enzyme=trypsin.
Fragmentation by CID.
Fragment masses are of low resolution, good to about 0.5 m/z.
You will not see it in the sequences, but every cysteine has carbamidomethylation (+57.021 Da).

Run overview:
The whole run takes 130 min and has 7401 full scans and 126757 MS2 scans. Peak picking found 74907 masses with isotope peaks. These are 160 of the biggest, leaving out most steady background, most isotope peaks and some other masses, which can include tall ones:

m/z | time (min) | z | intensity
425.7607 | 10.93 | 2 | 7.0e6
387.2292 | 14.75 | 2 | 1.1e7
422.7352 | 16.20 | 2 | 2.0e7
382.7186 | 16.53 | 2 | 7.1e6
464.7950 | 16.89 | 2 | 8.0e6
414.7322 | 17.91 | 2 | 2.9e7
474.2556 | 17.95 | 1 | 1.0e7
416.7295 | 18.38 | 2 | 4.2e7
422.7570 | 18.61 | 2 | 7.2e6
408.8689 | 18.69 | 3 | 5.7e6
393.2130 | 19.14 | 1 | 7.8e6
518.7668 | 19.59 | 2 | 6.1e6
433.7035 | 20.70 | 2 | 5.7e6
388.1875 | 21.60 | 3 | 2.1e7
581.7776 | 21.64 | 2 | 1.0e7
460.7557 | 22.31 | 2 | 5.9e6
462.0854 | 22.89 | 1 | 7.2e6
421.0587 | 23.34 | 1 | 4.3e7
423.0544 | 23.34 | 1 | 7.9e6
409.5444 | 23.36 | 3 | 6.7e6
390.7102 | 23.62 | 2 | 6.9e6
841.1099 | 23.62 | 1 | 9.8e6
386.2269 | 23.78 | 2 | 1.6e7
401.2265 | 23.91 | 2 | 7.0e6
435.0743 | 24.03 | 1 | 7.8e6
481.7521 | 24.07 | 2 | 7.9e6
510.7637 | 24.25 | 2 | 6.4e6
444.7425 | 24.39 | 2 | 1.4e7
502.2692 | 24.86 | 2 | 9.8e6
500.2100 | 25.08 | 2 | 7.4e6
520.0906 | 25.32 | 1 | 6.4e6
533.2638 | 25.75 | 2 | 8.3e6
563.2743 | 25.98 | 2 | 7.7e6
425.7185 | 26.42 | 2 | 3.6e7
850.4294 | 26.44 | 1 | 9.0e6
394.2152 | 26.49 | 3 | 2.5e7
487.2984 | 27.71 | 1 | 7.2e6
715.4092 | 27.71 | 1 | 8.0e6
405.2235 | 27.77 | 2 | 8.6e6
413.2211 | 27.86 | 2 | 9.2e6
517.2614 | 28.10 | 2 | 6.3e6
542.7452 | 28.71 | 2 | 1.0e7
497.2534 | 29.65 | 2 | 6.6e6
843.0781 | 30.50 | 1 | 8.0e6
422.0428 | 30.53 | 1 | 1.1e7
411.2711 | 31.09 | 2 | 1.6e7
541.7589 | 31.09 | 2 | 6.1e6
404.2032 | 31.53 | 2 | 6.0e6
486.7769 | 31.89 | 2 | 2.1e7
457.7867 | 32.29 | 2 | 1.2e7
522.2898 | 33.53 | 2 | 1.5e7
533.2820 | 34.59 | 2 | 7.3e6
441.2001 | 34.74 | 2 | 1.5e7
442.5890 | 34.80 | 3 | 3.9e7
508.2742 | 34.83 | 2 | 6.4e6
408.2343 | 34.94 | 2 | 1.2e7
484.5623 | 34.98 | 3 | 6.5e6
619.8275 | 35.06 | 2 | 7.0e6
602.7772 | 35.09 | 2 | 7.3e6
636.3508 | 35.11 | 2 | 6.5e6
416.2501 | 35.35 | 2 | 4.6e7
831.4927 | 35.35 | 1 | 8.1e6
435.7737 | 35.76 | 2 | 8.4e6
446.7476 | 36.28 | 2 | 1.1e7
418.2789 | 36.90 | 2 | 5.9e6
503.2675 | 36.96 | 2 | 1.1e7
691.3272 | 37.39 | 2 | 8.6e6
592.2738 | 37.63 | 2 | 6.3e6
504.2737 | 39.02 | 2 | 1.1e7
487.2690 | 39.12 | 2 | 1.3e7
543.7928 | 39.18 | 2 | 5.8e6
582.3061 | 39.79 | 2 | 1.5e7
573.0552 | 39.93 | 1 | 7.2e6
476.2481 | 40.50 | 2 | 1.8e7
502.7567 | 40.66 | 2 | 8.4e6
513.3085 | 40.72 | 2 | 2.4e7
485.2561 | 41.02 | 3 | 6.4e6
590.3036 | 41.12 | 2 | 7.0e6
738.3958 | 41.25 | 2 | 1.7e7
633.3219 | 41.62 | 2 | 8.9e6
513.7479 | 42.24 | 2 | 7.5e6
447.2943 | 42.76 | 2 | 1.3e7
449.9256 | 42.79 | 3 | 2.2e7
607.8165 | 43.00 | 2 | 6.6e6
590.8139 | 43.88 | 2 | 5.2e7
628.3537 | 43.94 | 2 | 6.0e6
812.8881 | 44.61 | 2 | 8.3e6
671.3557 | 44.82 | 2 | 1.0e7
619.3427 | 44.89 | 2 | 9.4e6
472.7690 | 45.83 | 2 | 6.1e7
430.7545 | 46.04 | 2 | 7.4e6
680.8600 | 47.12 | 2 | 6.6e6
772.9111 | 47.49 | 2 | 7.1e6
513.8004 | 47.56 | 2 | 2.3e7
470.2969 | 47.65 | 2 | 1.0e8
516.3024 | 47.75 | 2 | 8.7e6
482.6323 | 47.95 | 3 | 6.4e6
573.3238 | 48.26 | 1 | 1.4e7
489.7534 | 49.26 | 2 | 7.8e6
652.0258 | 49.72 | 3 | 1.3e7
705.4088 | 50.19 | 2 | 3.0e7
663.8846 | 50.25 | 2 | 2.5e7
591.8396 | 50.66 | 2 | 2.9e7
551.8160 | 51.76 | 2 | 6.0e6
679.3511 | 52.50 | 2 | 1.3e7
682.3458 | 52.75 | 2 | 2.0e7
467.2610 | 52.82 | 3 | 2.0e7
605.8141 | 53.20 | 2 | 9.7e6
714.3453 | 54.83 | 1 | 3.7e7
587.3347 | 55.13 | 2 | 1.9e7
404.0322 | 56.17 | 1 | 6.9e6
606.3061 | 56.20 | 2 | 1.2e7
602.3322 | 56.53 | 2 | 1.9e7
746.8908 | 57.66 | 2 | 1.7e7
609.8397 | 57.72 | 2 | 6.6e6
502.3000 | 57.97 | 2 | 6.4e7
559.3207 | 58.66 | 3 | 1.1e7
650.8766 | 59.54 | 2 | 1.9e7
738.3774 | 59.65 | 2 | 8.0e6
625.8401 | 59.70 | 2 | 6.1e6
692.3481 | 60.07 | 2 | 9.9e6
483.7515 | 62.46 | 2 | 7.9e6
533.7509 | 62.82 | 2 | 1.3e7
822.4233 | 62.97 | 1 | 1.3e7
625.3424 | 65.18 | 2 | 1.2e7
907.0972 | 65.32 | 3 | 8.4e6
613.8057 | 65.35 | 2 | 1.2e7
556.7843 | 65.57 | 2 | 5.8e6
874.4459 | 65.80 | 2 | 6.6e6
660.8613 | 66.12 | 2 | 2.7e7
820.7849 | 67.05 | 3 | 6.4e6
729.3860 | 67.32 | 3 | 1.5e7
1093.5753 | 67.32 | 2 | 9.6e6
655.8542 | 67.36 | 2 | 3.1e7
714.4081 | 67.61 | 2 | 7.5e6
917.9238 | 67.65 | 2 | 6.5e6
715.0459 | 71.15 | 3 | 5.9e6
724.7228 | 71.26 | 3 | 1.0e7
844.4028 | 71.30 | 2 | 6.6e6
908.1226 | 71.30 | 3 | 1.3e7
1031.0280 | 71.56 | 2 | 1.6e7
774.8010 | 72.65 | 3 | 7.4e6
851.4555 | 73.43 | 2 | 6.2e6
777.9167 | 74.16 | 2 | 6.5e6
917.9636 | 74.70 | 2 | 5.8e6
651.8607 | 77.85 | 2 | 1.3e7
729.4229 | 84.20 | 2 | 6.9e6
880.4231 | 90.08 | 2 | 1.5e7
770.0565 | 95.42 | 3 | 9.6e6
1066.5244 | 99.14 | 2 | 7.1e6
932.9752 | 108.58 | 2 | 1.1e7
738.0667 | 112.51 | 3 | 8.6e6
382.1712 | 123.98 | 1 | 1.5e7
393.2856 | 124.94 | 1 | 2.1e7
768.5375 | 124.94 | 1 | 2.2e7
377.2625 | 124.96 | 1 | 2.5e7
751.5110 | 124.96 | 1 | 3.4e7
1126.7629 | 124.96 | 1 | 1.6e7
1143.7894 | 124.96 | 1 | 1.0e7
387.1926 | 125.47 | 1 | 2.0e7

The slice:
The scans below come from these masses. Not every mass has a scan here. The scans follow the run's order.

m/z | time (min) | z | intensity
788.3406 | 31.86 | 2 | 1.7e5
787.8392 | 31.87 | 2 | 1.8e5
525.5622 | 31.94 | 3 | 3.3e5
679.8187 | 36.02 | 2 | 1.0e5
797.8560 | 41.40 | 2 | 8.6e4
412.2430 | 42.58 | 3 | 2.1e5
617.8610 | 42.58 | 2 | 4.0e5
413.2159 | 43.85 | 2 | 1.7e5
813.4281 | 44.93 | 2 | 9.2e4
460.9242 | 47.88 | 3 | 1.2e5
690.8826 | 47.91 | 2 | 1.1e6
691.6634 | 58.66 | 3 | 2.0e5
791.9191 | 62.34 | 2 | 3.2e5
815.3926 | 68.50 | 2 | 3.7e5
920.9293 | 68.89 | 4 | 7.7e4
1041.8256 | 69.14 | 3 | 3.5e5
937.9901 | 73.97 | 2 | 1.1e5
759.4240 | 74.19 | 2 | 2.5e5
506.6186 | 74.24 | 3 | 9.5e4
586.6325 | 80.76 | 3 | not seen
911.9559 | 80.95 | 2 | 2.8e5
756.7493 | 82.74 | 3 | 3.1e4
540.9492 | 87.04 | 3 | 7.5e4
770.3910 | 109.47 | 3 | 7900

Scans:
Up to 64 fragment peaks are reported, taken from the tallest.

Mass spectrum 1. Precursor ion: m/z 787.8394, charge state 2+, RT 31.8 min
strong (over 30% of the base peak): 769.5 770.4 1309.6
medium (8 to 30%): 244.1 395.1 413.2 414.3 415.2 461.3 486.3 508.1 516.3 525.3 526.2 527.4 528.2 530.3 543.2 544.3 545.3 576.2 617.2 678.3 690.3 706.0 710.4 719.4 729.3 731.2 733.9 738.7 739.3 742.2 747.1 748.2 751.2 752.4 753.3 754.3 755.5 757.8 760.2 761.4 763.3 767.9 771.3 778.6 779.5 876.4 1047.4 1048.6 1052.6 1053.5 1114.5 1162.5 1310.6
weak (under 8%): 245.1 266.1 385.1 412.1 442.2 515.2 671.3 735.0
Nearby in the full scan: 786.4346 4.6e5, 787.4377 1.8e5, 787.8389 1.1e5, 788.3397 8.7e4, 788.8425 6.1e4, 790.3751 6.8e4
Best match: HQFDGNWNDANTR, probability 99%
Assigned peaks: 461.3 y4 | 576.2 y5 +D | 690.3 y6 +N | 876.4 y7 +W | 1047.4 y9 +GN | 1162.5 y10 +D | 1309.6 y11 +F | 719.4 y12^2 +Q | 266.1 b2 +HQ | 413.2 b3 +F | 528.2 b4 +D | 1114.5 b9 | 515.2 y9-H2O^2 | 395.1 b3-H2O | 385.1 a3 | 671.3 a6 | 1310.6 y11 M+1

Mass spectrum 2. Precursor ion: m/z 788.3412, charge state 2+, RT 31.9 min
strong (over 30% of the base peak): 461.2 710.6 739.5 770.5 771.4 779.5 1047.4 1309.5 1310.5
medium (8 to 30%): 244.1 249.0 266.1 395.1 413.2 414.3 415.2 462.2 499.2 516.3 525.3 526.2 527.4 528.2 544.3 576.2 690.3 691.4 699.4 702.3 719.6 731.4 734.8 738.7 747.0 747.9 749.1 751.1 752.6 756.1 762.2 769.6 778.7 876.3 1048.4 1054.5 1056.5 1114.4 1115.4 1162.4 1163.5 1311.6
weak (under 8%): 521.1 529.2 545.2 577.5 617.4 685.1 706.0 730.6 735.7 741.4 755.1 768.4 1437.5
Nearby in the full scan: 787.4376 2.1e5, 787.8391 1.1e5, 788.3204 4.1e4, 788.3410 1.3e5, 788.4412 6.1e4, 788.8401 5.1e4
Best match: HQFDGNWNDANTR isolated at M+1, probability 99%
Assigned peaks: 461.2 y4 | 576.2 y5 +D | 690.3 y6 +N | 876.3 y7 +W | 1047.4 y9 +GN | 1162.4 y10 +D | 1309.5 y11 +F | 1437.5 y12 +Q | 266.1 b2 +HQ | 413.2 b3 +F | 528.2 b4 +D | 699.4 b6 +GN | 1114.4 b9 +WND | 249.0 b2-NH3 | 395.1 b3-H2O | 778.7 parent-H2O^2 | 462.2 y4 M+1 | 529.2 b4 M+1 | 691.4 y6 M+1 | 1048.4 y9 M+1 | 1163.5 y10 M+1 | 1310.5 y11 M+1

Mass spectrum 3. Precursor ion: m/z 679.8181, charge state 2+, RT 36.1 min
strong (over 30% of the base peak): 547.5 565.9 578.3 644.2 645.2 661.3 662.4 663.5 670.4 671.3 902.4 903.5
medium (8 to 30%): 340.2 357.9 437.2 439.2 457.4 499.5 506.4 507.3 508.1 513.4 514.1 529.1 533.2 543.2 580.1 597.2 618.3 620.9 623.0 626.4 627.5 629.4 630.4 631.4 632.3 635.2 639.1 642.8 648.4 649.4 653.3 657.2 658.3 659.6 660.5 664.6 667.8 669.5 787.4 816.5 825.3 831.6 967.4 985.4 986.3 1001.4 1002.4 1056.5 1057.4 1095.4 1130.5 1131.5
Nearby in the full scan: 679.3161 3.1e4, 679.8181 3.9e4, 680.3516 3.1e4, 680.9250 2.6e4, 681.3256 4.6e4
Best match: EVEVDEDPAEVK, probability 99%
Assigned peaks: 543.2 y5 | 658.3 y6 +D | 787.4 y7 +E | 902.4 y8 +D | 1001.4 y9 +V | 1130.5 y10 +E | 565.9 y10^2 | 340.2 b3-H2O | 439.2 b4-H2O | 1095.4 b10-H2O | 670.4 parent-H2O^2 | 903.5 y8 M+1 | 1002.4 y9 M+1 | 1131.5 y10 M+1

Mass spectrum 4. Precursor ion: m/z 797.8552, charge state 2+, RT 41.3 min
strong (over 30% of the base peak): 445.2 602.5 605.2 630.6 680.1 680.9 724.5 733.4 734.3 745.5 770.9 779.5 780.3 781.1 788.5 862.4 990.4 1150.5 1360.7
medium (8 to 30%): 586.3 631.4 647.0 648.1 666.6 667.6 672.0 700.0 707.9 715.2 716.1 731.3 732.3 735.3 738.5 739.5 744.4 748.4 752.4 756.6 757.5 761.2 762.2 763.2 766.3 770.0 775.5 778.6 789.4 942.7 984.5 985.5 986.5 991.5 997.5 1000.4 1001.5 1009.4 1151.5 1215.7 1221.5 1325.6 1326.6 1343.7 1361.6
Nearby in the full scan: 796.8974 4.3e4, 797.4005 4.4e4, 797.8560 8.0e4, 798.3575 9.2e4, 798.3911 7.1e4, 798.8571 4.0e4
Best match: KEQEAFEGACPISE, probability 99%
Assigned peaks: 445.2 y4 | 605.2 y5 +C | 862.4 y8 +EGA | 1009.4 y9 +F | 586.3 b5 | 990.4 b9 | 1150.5 b10 +C | 1360.7 b12 +PI | 680.9 b12^2 | 724.5 b13^2 +S | 1343.7 b12-NH3 | 733.4 y7 or b6 | 788.5 parent-H2O^2 | 991.5 b9 M+1 | 1151.5 b10 M+1 | 1361.6 b12 M+1

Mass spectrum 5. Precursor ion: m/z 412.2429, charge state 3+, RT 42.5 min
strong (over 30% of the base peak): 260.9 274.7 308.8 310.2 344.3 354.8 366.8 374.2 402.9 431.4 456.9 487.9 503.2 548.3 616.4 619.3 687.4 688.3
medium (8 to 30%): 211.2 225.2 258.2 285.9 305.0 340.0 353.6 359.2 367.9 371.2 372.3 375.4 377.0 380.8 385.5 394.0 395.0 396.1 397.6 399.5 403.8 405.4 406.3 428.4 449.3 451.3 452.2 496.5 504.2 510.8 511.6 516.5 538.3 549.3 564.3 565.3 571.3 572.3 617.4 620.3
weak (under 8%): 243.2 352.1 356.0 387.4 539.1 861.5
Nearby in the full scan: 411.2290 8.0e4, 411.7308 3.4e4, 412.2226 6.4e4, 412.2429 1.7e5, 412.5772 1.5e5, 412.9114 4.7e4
Best match: HLTPVALELGGK, probability 99%
Assigned peaks: 374.2 y4 | 503.2 y5 +E | 616.4 y6 +L | 308.8 y6^2 | 687.4 y7 +A | 344.3 y7^2 | 394.0 y8^2 +V | 352.1 b3 +HLT | 449.3 b4 +P | 225.2 b4^2 | 548.3 b5 +V | 274.7 b5^2 | 619.3 b6 +A | 310.2 b6^2 | 366.8 b7^2 +L | 861.5 b8 +E | 431.4 b8^2 | 487.9 b9^2 +L | 516.5 b10^2 +G | 243.2 y3-H2O | 375.4 y4 M+1 | 504.2 y5 M+1 | 617.4 y6 M+1 | 620.3 b6 M+1 | 688.3 y7 M+1

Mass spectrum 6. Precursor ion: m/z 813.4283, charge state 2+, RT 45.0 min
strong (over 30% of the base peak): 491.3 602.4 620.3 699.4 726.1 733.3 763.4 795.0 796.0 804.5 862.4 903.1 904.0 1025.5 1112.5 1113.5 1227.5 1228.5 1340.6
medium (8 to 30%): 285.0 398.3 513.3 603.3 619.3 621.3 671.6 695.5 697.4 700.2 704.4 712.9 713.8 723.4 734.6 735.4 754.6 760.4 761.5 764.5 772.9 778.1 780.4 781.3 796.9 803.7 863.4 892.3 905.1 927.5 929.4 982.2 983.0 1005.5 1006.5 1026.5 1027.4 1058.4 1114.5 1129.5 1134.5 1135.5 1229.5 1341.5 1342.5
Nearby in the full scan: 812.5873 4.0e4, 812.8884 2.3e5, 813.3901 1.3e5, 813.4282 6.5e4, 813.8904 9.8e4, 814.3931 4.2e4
Best match: VAGVAVAETEPAADGIR, probability 99%
Assigned peaks: 602.4 y6 | 699.4 y7 +P | 929.4 y9 +TE | 1058.4 y10 +E | 1129.5 y11 +A | 398.3 b5 | 697.4 b8 +VAE | 927.5 b10 +TE | 513.3 y5-H2O | 780.4 b9-H2O | 804.5 parent-H2O^2 | 603.3 y6 M+1 | 700.2 y7 M+1

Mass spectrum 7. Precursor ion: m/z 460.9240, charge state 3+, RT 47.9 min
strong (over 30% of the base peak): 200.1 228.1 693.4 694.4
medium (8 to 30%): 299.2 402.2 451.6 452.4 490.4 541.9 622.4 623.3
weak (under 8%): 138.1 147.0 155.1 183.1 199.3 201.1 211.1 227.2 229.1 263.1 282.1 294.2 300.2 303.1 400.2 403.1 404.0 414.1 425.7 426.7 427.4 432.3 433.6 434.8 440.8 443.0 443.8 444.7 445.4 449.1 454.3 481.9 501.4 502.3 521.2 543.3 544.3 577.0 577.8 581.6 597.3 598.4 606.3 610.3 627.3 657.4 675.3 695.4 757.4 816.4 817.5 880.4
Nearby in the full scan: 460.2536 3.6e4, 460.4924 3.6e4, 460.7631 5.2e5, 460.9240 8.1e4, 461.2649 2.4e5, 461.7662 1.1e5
Best match: ANLPGAENLVVQR, probability 90%
Assigned peaks: 402.2 y3 +VQR | 501.4 y4 +V | 541.9 y10^2 | 598.4 y11^2 +L | 299.2 b3 +ANL | 440.8 b9^2 | 490.4 b10^2 +V | 403.1 y3 M+1 | 502.3 y4 M+1

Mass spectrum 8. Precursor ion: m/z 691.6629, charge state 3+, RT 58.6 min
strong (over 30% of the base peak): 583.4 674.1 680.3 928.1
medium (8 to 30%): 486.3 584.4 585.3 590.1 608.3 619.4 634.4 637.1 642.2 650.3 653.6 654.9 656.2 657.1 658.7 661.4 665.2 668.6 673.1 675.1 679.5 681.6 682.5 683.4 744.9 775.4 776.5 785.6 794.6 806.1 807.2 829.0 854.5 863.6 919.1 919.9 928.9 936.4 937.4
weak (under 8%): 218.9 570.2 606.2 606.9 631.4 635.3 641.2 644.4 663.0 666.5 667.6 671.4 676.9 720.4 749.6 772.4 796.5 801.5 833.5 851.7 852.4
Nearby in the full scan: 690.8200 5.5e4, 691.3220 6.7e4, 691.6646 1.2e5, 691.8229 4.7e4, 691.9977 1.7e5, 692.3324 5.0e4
Best match: AFEDTEITHIDDTVDPVR, probability 90%
Assigned peaks: 486.3 y4 | 585.3 y5 +V | 801.5 y7 +DT | 583.4 y10^2 +HID | 634.4 y11^2 +T | 806.1 y14^2 +TEI | 863.6 y15^2 +D | 928.1 y16^2 +E | 218.9 b2 +AF | 637.1 b11^2 | 744.9 b13^2 +DT | 794.6 b14^2 +V | 785.6 b14-H2O^2

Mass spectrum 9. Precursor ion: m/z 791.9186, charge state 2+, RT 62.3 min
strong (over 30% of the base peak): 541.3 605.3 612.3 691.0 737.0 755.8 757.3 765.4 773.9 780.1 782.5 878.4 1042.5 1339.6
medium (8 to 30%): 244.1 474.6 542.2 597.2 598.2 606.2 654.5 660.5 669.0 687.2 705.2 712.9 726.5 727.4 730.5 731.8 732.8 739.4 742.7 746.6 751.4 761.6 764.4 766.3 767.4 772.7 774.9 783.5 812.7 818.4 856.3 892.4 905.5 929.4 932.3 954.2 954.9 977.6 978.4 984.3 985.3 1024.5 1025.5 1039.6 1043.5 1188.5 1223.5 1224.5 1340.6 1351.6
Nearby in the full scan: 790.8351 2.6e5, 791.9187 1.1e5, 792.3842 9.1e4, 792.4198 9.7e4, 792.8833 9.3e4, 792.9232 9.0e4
Best match: GDLESANEILPSIPK, probability 90%
Assigned peaks: 244.1 y2 +PK | 541.3 y5 +PSI | 654.5 y6 +L | 767.4 y7 +I | 687.2 b7 | 929.4 b9 +EI | 1042.5 b10 +L | 1339.6 b13 +PSI | 1024.5 b10-H2O | 1025.5 b10-NH3 | 782.5 parent-H2O^2 | 542.2 y5 M+1 | 1043.5 b10 M+1 | 1340.6 b13 M+1

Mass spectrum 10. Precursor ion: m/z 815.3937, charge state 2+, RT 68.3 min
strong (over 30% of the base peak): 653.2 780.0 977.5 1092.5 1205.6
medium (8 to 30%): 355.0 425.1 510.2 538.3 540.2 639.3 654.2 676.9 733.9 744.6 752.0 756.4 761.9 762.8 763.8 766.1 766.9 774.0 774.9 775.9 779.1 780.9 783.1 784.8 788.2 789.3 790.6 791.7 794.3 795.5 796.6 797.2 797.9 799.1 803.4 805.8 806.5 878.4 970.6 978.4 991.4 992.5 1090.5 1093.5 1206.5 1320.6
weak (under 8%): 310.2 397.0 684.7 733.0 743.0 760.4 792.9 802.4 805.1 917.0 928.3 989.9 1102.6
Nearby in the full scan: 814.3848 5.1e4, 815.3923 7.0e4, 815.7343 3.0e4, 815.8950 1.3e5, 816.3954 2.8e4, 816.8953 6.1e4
Best match: YGGFLDPQIVDDYK, probability 99%
Assigned peaks: 310.2 y2 +YK | 540.2 y4 +DD | 639.3 y5 +V | 977.5 y8 +PQI | 1092.5 y9 +D | 1205.6 y10 +L | 676.9 y11^2 +F | 733.9 y13^2 +GG | 538.3 b5 | 653.2 b6 +D | 878.4 b8 +PQ | 991.4 b9 +I | 1090.5 b10 +V | 1320.6 b12 +DD | 397.0 a4 | 510.2 a5 | 425.1 y3 or b4 | 806.5 parent-H2O^2 | 654.2 b6 M+1 | 978.4 y8 M+1 | 992.5 b9 M+1 | 1093.5 y9 M+1 | 1206.5 y10 M+1

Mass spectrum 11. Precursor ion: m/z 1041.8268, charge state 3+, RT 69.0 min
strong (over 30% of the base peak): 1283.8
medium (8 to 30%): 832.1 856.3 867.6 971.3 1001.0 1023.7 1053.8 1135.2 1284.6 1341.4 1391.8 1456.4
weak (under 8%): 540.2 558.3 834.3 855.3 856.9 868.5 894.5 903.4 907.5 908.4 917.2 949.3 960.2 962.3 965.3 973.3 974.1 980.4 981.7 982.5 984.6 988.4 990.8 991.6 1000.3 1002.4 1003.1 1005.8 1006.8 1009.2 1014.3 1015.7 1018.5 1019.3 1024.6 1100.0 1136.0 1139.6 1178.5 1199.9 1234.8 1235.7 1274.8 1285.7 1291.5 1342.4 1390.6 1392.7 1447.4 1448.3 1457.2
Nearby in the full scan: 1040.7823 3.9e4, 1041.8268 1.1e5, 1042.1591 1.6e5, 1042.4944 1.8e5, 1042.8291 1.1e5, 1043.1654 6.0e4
Best match: VIETDPAEYCIVAPDTEIFCDGEPVKR, probability 99%
Assigned peaks: 832.1 y14^2 | 867.6 y15^2 +A | 917.2 y16^2 +V | 1053.8 y18^2 +CI | 1135.2 y19^2 +Y | 1283.8 y22^2 +PAE | 856.3 y22^3 | 1341.4 y23^2 +D | 1391.8 y24^2 +T | 1456.4 y25^2 +E | 971.3 y25^3 | 558.3 b5 | 855.3 b8 +PAE | 1018.5 b9 +Y | 1178.5 b10 +C | 1291.5 b11 +I | 1390.6 b12 +V | 1019.3 b9 M+1

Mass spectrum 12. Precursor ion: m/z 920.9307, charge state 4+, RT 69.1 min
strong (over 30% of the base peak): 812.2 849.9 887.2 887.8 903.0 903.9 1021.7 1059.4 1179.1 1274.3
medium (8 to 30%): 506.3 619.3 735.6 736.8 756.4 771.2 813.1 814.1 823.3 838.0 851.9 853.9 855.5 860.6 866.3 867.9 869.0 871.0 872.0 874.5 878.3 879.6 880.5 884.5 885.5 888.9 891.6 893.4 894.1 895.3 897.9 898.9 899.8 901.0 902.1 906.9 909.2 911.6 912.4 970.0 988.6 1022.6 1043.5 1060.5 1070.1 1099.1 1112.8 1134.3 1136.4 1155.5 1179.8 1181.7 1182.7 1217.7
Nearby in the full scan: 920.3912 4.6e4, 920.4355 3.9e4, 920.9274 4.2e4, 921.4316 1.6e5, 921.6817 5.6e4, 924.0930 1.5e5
Best match: AIQDCGFEHPSEVQHECIPQAILGMDVICQAK, probability 85%; alternatively something else, probability 15%
Assigned peaks: 506.3 y4 | 619.3 y5 +I | 909.2 y16^2 | 1217.7 b21^2 | 812.2 b21^3 | 1274.3 b22^2 +I | 849.9 b22^3 | 887.8 b23^3 +L | 1059.4 b28^3 | 1179.1 b31^3 +CQA | 1021.7 y9 or b27^3

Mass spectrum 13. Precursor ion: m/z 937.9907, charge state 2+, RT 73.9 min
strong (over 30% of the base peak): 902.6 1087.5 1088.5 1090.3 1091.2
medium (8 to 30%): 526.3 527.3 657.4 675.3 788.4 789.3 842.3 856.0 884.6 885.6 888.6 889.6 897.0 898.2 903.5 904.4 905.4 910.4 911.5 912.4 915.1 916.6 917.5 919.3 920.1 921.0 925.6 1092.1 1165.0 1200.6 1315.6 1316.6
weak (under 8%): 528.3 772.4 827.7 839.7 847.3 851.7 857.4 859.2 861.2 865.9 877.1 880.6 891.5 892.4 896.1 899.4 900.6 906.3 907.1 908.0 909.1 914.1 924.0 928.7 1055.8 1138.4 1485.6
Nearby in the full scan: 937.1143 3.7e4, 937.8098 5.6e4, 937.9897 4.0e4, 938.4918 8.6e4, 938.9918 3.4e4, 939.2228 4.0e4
Best match: FIEGLDLPEDAQSSLLK, probability 90%
Assigned peaks: 1087.5 y10 | 1200.6 y11 +L | 1315.6 y12 +D | 788.4 b7 | 1485.6 b14-NH3 | 857.4 a8 | 657.4 y6-H2O or b6-H2O | 675.3 b6 or y6 | 789.3 b7 M+1 | 1088.5 y10 M+1 | 1316.6 y12 M+1

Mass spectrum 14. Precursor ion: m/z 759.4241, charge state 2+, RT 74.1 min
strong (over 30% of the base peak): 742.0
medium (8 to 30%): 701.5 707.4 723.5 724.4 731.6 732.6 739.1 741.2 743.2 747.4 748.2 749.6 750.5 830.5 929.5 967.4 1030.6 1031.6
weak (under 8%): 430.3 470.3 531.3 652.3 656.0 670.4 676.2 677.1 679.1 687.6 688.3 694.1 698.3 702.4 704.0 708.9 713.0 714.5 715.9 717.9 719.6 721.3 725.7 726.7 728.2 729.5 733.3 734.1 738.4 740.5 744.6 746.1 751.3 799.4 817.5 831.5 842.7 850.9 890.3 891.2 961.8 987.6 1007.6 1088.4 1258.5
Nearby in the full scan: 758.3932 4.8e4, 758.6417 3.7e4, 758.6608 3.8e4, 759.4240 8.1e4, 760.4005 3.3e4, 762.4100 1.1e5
Best match: DTATVTVEGITAVLK, probability 99%
Assigned peaks: 430.3 y4 | 531.3 y5 +T | 701.5 y7 +GI | 830.5 y8 +E | 929.5 y9 +V | 1030.6 y10 +T | 688.3 b7 | 817.5 b8 +E | 987.6 b10 +GI | 1088.4 b11 +T | 470.3 b5-H2O | 670.4 b7-H2O | 799.4 b8-H2O | 750.5 parent-H2O^2 | 702.4 y7 M+1 | 831.5 y8 M+1 | 1031.6 y10 M+1

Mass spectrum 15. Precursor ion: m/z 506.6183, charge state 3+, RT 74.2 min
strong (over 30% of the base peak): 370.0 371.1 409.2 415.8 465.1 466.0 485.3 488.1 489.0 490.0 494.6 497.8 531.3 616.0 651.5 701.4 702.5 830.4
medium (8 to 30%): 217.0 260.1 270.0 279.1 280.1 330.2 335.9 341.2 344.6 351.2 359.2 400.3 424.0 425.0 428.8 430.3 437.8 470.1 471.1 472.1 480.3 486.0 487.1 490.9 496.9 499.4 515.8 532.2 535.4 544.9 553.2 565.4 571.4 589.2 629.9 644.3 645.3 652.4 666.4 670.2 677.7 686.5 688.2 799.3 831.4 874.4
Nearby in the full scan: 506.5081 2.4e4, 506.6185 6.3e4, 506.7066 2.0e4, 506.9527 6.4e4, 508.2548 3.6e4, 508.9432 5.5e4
The same neutral mass as scan 14, at another charge and at about the same time. Recurring here: that scan's b7, y4, y5, y7 and y8.
Best match: DTATVTVEGITAVLK, probability 99%
Assigned peaks: 260.1 y2 +LK | 359.2 y3 +V | 430.3 y4 +A | 531.3 y5 +T | 644.3 y6 +I | 701.4 y7 +G | 351.2 y7^2 | 830.4 y8 +E | 415.8 y8^2 | 465.1 y9^2 +V | 515.8 y10^2 +T | 565.4 y11^2 +V | 616.0 y12^2 +T | 651.5 y13^2 +A | 217.0 b2 +DT | 488.1 b5 +ATV | 589.2 b6 +T | 688.2 b7 +V | 344.6 b7^2 | 409.2 b8^2 +E | 874.4 b9 +G | 437.8 b9^2 | 494.6 b10^2 +I | 544.9 b11^2 +T | 629.9 b13^2 +AV | 686.5 b14^2 +L | 341.2 y3-H2O | 270.0 b3-H2O | 371.1 b4-H2O | 470.1 b5-H2O | 670.2 b7-H2O | 799.3 b8-H2O | 400.3 b8-H2O^2 | 485.3 b10-H2O^2 | 532.2 y5 M+1 | 702.5 y7 M+1 | 831.4 y8 M+1

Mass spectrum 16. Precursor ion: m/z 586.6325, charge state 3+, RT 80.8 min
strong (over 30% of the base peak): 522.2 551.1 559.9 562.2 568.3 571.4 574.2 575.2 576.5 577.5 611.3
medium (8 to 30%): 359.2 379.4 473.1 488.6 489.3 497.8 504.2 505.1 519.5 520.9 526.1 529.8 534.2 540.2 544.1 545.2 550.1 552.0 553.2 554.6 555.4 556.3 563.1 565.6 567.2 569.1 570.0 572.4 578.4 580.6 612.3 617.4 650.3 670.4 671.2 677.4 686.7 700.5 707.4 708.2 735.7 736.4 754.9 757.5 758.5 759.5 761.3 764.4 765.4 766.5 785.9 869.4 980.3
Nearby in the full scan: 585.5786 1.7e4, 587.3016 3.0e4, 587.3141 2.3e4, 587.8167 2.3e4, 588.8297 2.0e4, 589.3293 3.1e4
Best match: GIGFELFTDAGQYAIR, probability 99%
Assigned peaks: 359.2 y3 +AIR | 522.2 y4 +Y | 650.3 y5 +Q | 707.4 y6 +G | 497.8 y9^2 +TDA | 571.4 y10^2 +F | 504.2 b5 | 617.4 b6 +L | 764.4 b7 +F | 700.5 b13^2 | 761.3 y7-NH3

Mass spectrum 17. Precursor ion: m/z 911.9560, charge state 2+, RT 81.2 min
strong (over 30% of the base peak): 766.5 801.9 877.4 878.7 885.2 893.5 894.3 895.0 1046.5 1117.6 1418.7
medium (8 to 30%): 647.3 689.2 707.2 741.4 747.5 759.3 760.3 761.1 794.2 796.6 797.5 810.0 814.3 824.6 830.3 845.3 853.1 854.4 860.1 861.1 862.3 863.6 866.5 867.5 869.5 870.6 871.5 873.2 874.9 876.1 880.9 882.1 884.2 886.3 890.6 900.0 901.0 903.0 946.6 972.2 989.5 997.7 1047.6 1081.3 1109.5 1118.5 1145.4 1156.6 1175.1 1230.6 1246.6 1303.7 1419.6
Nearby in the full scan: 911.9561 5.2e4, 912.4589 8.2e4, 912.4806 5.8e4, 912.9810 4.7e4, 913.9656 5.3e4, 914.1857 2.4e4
Best match: GFSIN(+0.98)GTVGEDVVAELSK, probability 98%
Assigned peaks: 989.5 y9 | 1046.5 y10 +G | 1145.4 y11 +V | 1246.6 y12 +T | 1303.7 y13 +G | 1418.7 y14 +N(+0.98) | 766.5 y15^2 +I | 810.0 y16^2 +S | 759.3 b8-H2O | 903.0 parent-H2O^2 | 1047.6 y10 M+1 | 1419.6 y14 M+1

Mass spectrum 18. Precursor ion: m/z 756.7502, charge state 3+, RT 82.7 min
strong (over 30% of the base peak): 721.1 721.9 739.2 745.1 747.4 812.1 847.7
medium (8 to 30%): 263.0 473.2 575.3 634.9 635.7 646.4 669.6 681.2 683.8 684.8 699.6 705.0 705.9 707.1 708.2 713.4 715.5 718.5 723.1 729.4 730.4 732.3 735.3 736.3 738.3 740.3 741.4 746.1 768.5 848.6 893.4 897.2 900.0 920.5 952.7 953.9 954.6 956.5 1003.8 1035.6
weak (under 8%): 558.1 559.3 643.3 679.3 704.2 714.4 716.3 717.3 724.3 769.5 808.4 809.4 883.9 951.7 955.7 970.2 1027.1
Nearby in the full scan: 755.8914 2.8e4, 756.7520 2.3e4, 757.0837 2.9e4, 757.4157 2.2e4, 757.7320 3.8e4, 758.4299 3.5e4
Best match: DFVNVASPLGVTHFLILSNPK, probability 99%
Assigned peaks: 634.9 y11^2 | 768.5 y14^2 +PLG | 812.1 y15^2 +S | 847.7 y16^2 +A | 897.2 y17^2 +V | 953.9 y18^2 +N | 1003.8 y19^2 +V | 718.5 y20^3 +F | 263.0 b2 +DF | 575.3 b5 +VNV | 646.4 b6 +A | 956.5 b18^2 | 669.6 b13^2 or y19^3

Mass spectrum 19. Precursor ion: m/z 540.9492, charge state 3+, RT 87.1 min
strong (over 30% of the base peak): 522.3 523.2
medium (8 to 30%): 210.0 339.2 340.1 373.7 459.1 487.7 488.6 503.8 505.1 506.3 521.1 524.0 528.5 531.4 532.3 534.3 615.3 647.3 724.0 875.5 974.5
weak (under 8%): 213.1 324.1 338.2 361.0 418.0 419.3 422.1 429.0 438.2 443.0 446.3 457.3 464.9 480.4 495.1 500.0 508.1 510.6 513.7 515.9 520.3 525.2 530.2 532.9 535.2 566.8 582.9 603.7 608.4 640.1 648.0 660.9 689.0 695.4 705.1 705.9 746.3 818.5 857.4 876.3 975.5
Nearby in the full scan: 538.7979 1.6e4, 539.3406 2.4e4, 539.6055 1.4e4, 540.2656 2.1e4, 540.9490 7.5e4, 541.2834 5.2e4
Best match: VLESSVMEVIDMIR, probability 99%
Assigned peaks: 419.3 y3 +MIR | 534.3 y4 +D | 647.3 y5 +I | 503.8 y8^2 +MEV | 213.1 b2 +VL | 615.3 b6 | 974.5 b9 +MEV | 487.7 b9^2 | 724.0 b13^2 | 373.7 b7^2 or y6^2 | 875.5 y7 or b8 | 535.2 y4 M+1 | 975.5 b9 M+1

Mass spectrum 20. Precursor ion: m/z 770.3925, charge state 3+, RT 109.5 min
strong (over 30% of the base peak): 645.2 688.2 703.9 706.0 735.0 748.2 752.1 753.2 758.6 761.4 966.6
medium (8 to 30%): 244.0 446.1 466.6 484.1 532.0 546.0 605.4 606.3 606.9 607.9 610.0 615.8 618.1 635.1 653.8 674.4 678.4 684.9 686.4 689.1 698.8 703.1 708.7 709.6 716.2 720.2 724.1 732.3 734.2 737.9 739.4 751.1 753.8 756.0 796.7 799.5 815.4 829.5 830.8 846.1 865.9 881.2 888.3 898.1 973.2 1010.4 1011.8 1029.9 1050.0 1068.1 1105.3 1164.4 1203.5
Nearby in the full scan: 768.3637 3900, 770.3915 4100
Best match: not identified

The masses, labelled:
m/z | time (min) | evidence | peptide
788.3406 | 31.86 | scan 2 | HQFDGNWNDANTR isolated at M+1
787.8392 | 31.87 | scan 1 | HQFDGNWNDANTR
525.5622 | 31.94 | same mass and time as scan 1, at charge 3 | HQFDGNWNDANTR
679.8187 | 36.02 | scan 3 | EVEVDEDPAEVK
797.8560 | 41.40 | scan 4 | KEQEAFEGACPISE
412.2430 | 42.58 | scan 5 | HLTPVALELGGK
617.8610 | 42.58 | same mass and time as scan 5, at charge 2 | HLTPVALELGGK
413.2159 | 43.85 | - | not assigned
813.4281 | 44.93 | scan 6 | VAGVAVAETEPAADGIR
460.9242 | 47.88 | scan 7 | ANLPGAENLVVQR
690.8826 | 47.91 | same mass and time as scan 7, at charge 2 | ANLPGAENLVVQR
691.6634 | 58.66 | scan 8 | AFEDTEITHIDDTVDPVR
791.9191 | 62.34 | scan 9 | GDLESANEILPSIPK
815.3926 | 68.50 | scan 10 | YGGFLDPQIVDDYK
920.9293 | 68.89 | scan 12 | AIQDCGFEHPSEVQHECIPQAILGMDVICQAK
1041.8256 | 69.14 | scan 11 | VIETDPAEYCIVAPDTEIFCDGEPVKR
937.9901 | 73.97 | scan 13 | FIEGLDLPEDAQSSLLK
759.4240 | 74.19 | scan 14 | DTATVTVEGITAVLK
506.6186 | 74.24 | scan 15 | DTATVTVEGITAVLK
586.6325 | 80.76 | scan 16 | GIGFELFTDAGQYAIR
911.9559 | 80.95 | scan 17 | GFSIN(+0.98)GTVGEDVVAELSK
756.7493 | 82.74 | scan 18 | DFVNVASPLGVTHFLILSNPK
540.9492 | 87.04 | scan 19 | VLESSVMEVIDMIR
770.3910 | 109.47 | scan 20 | not assigned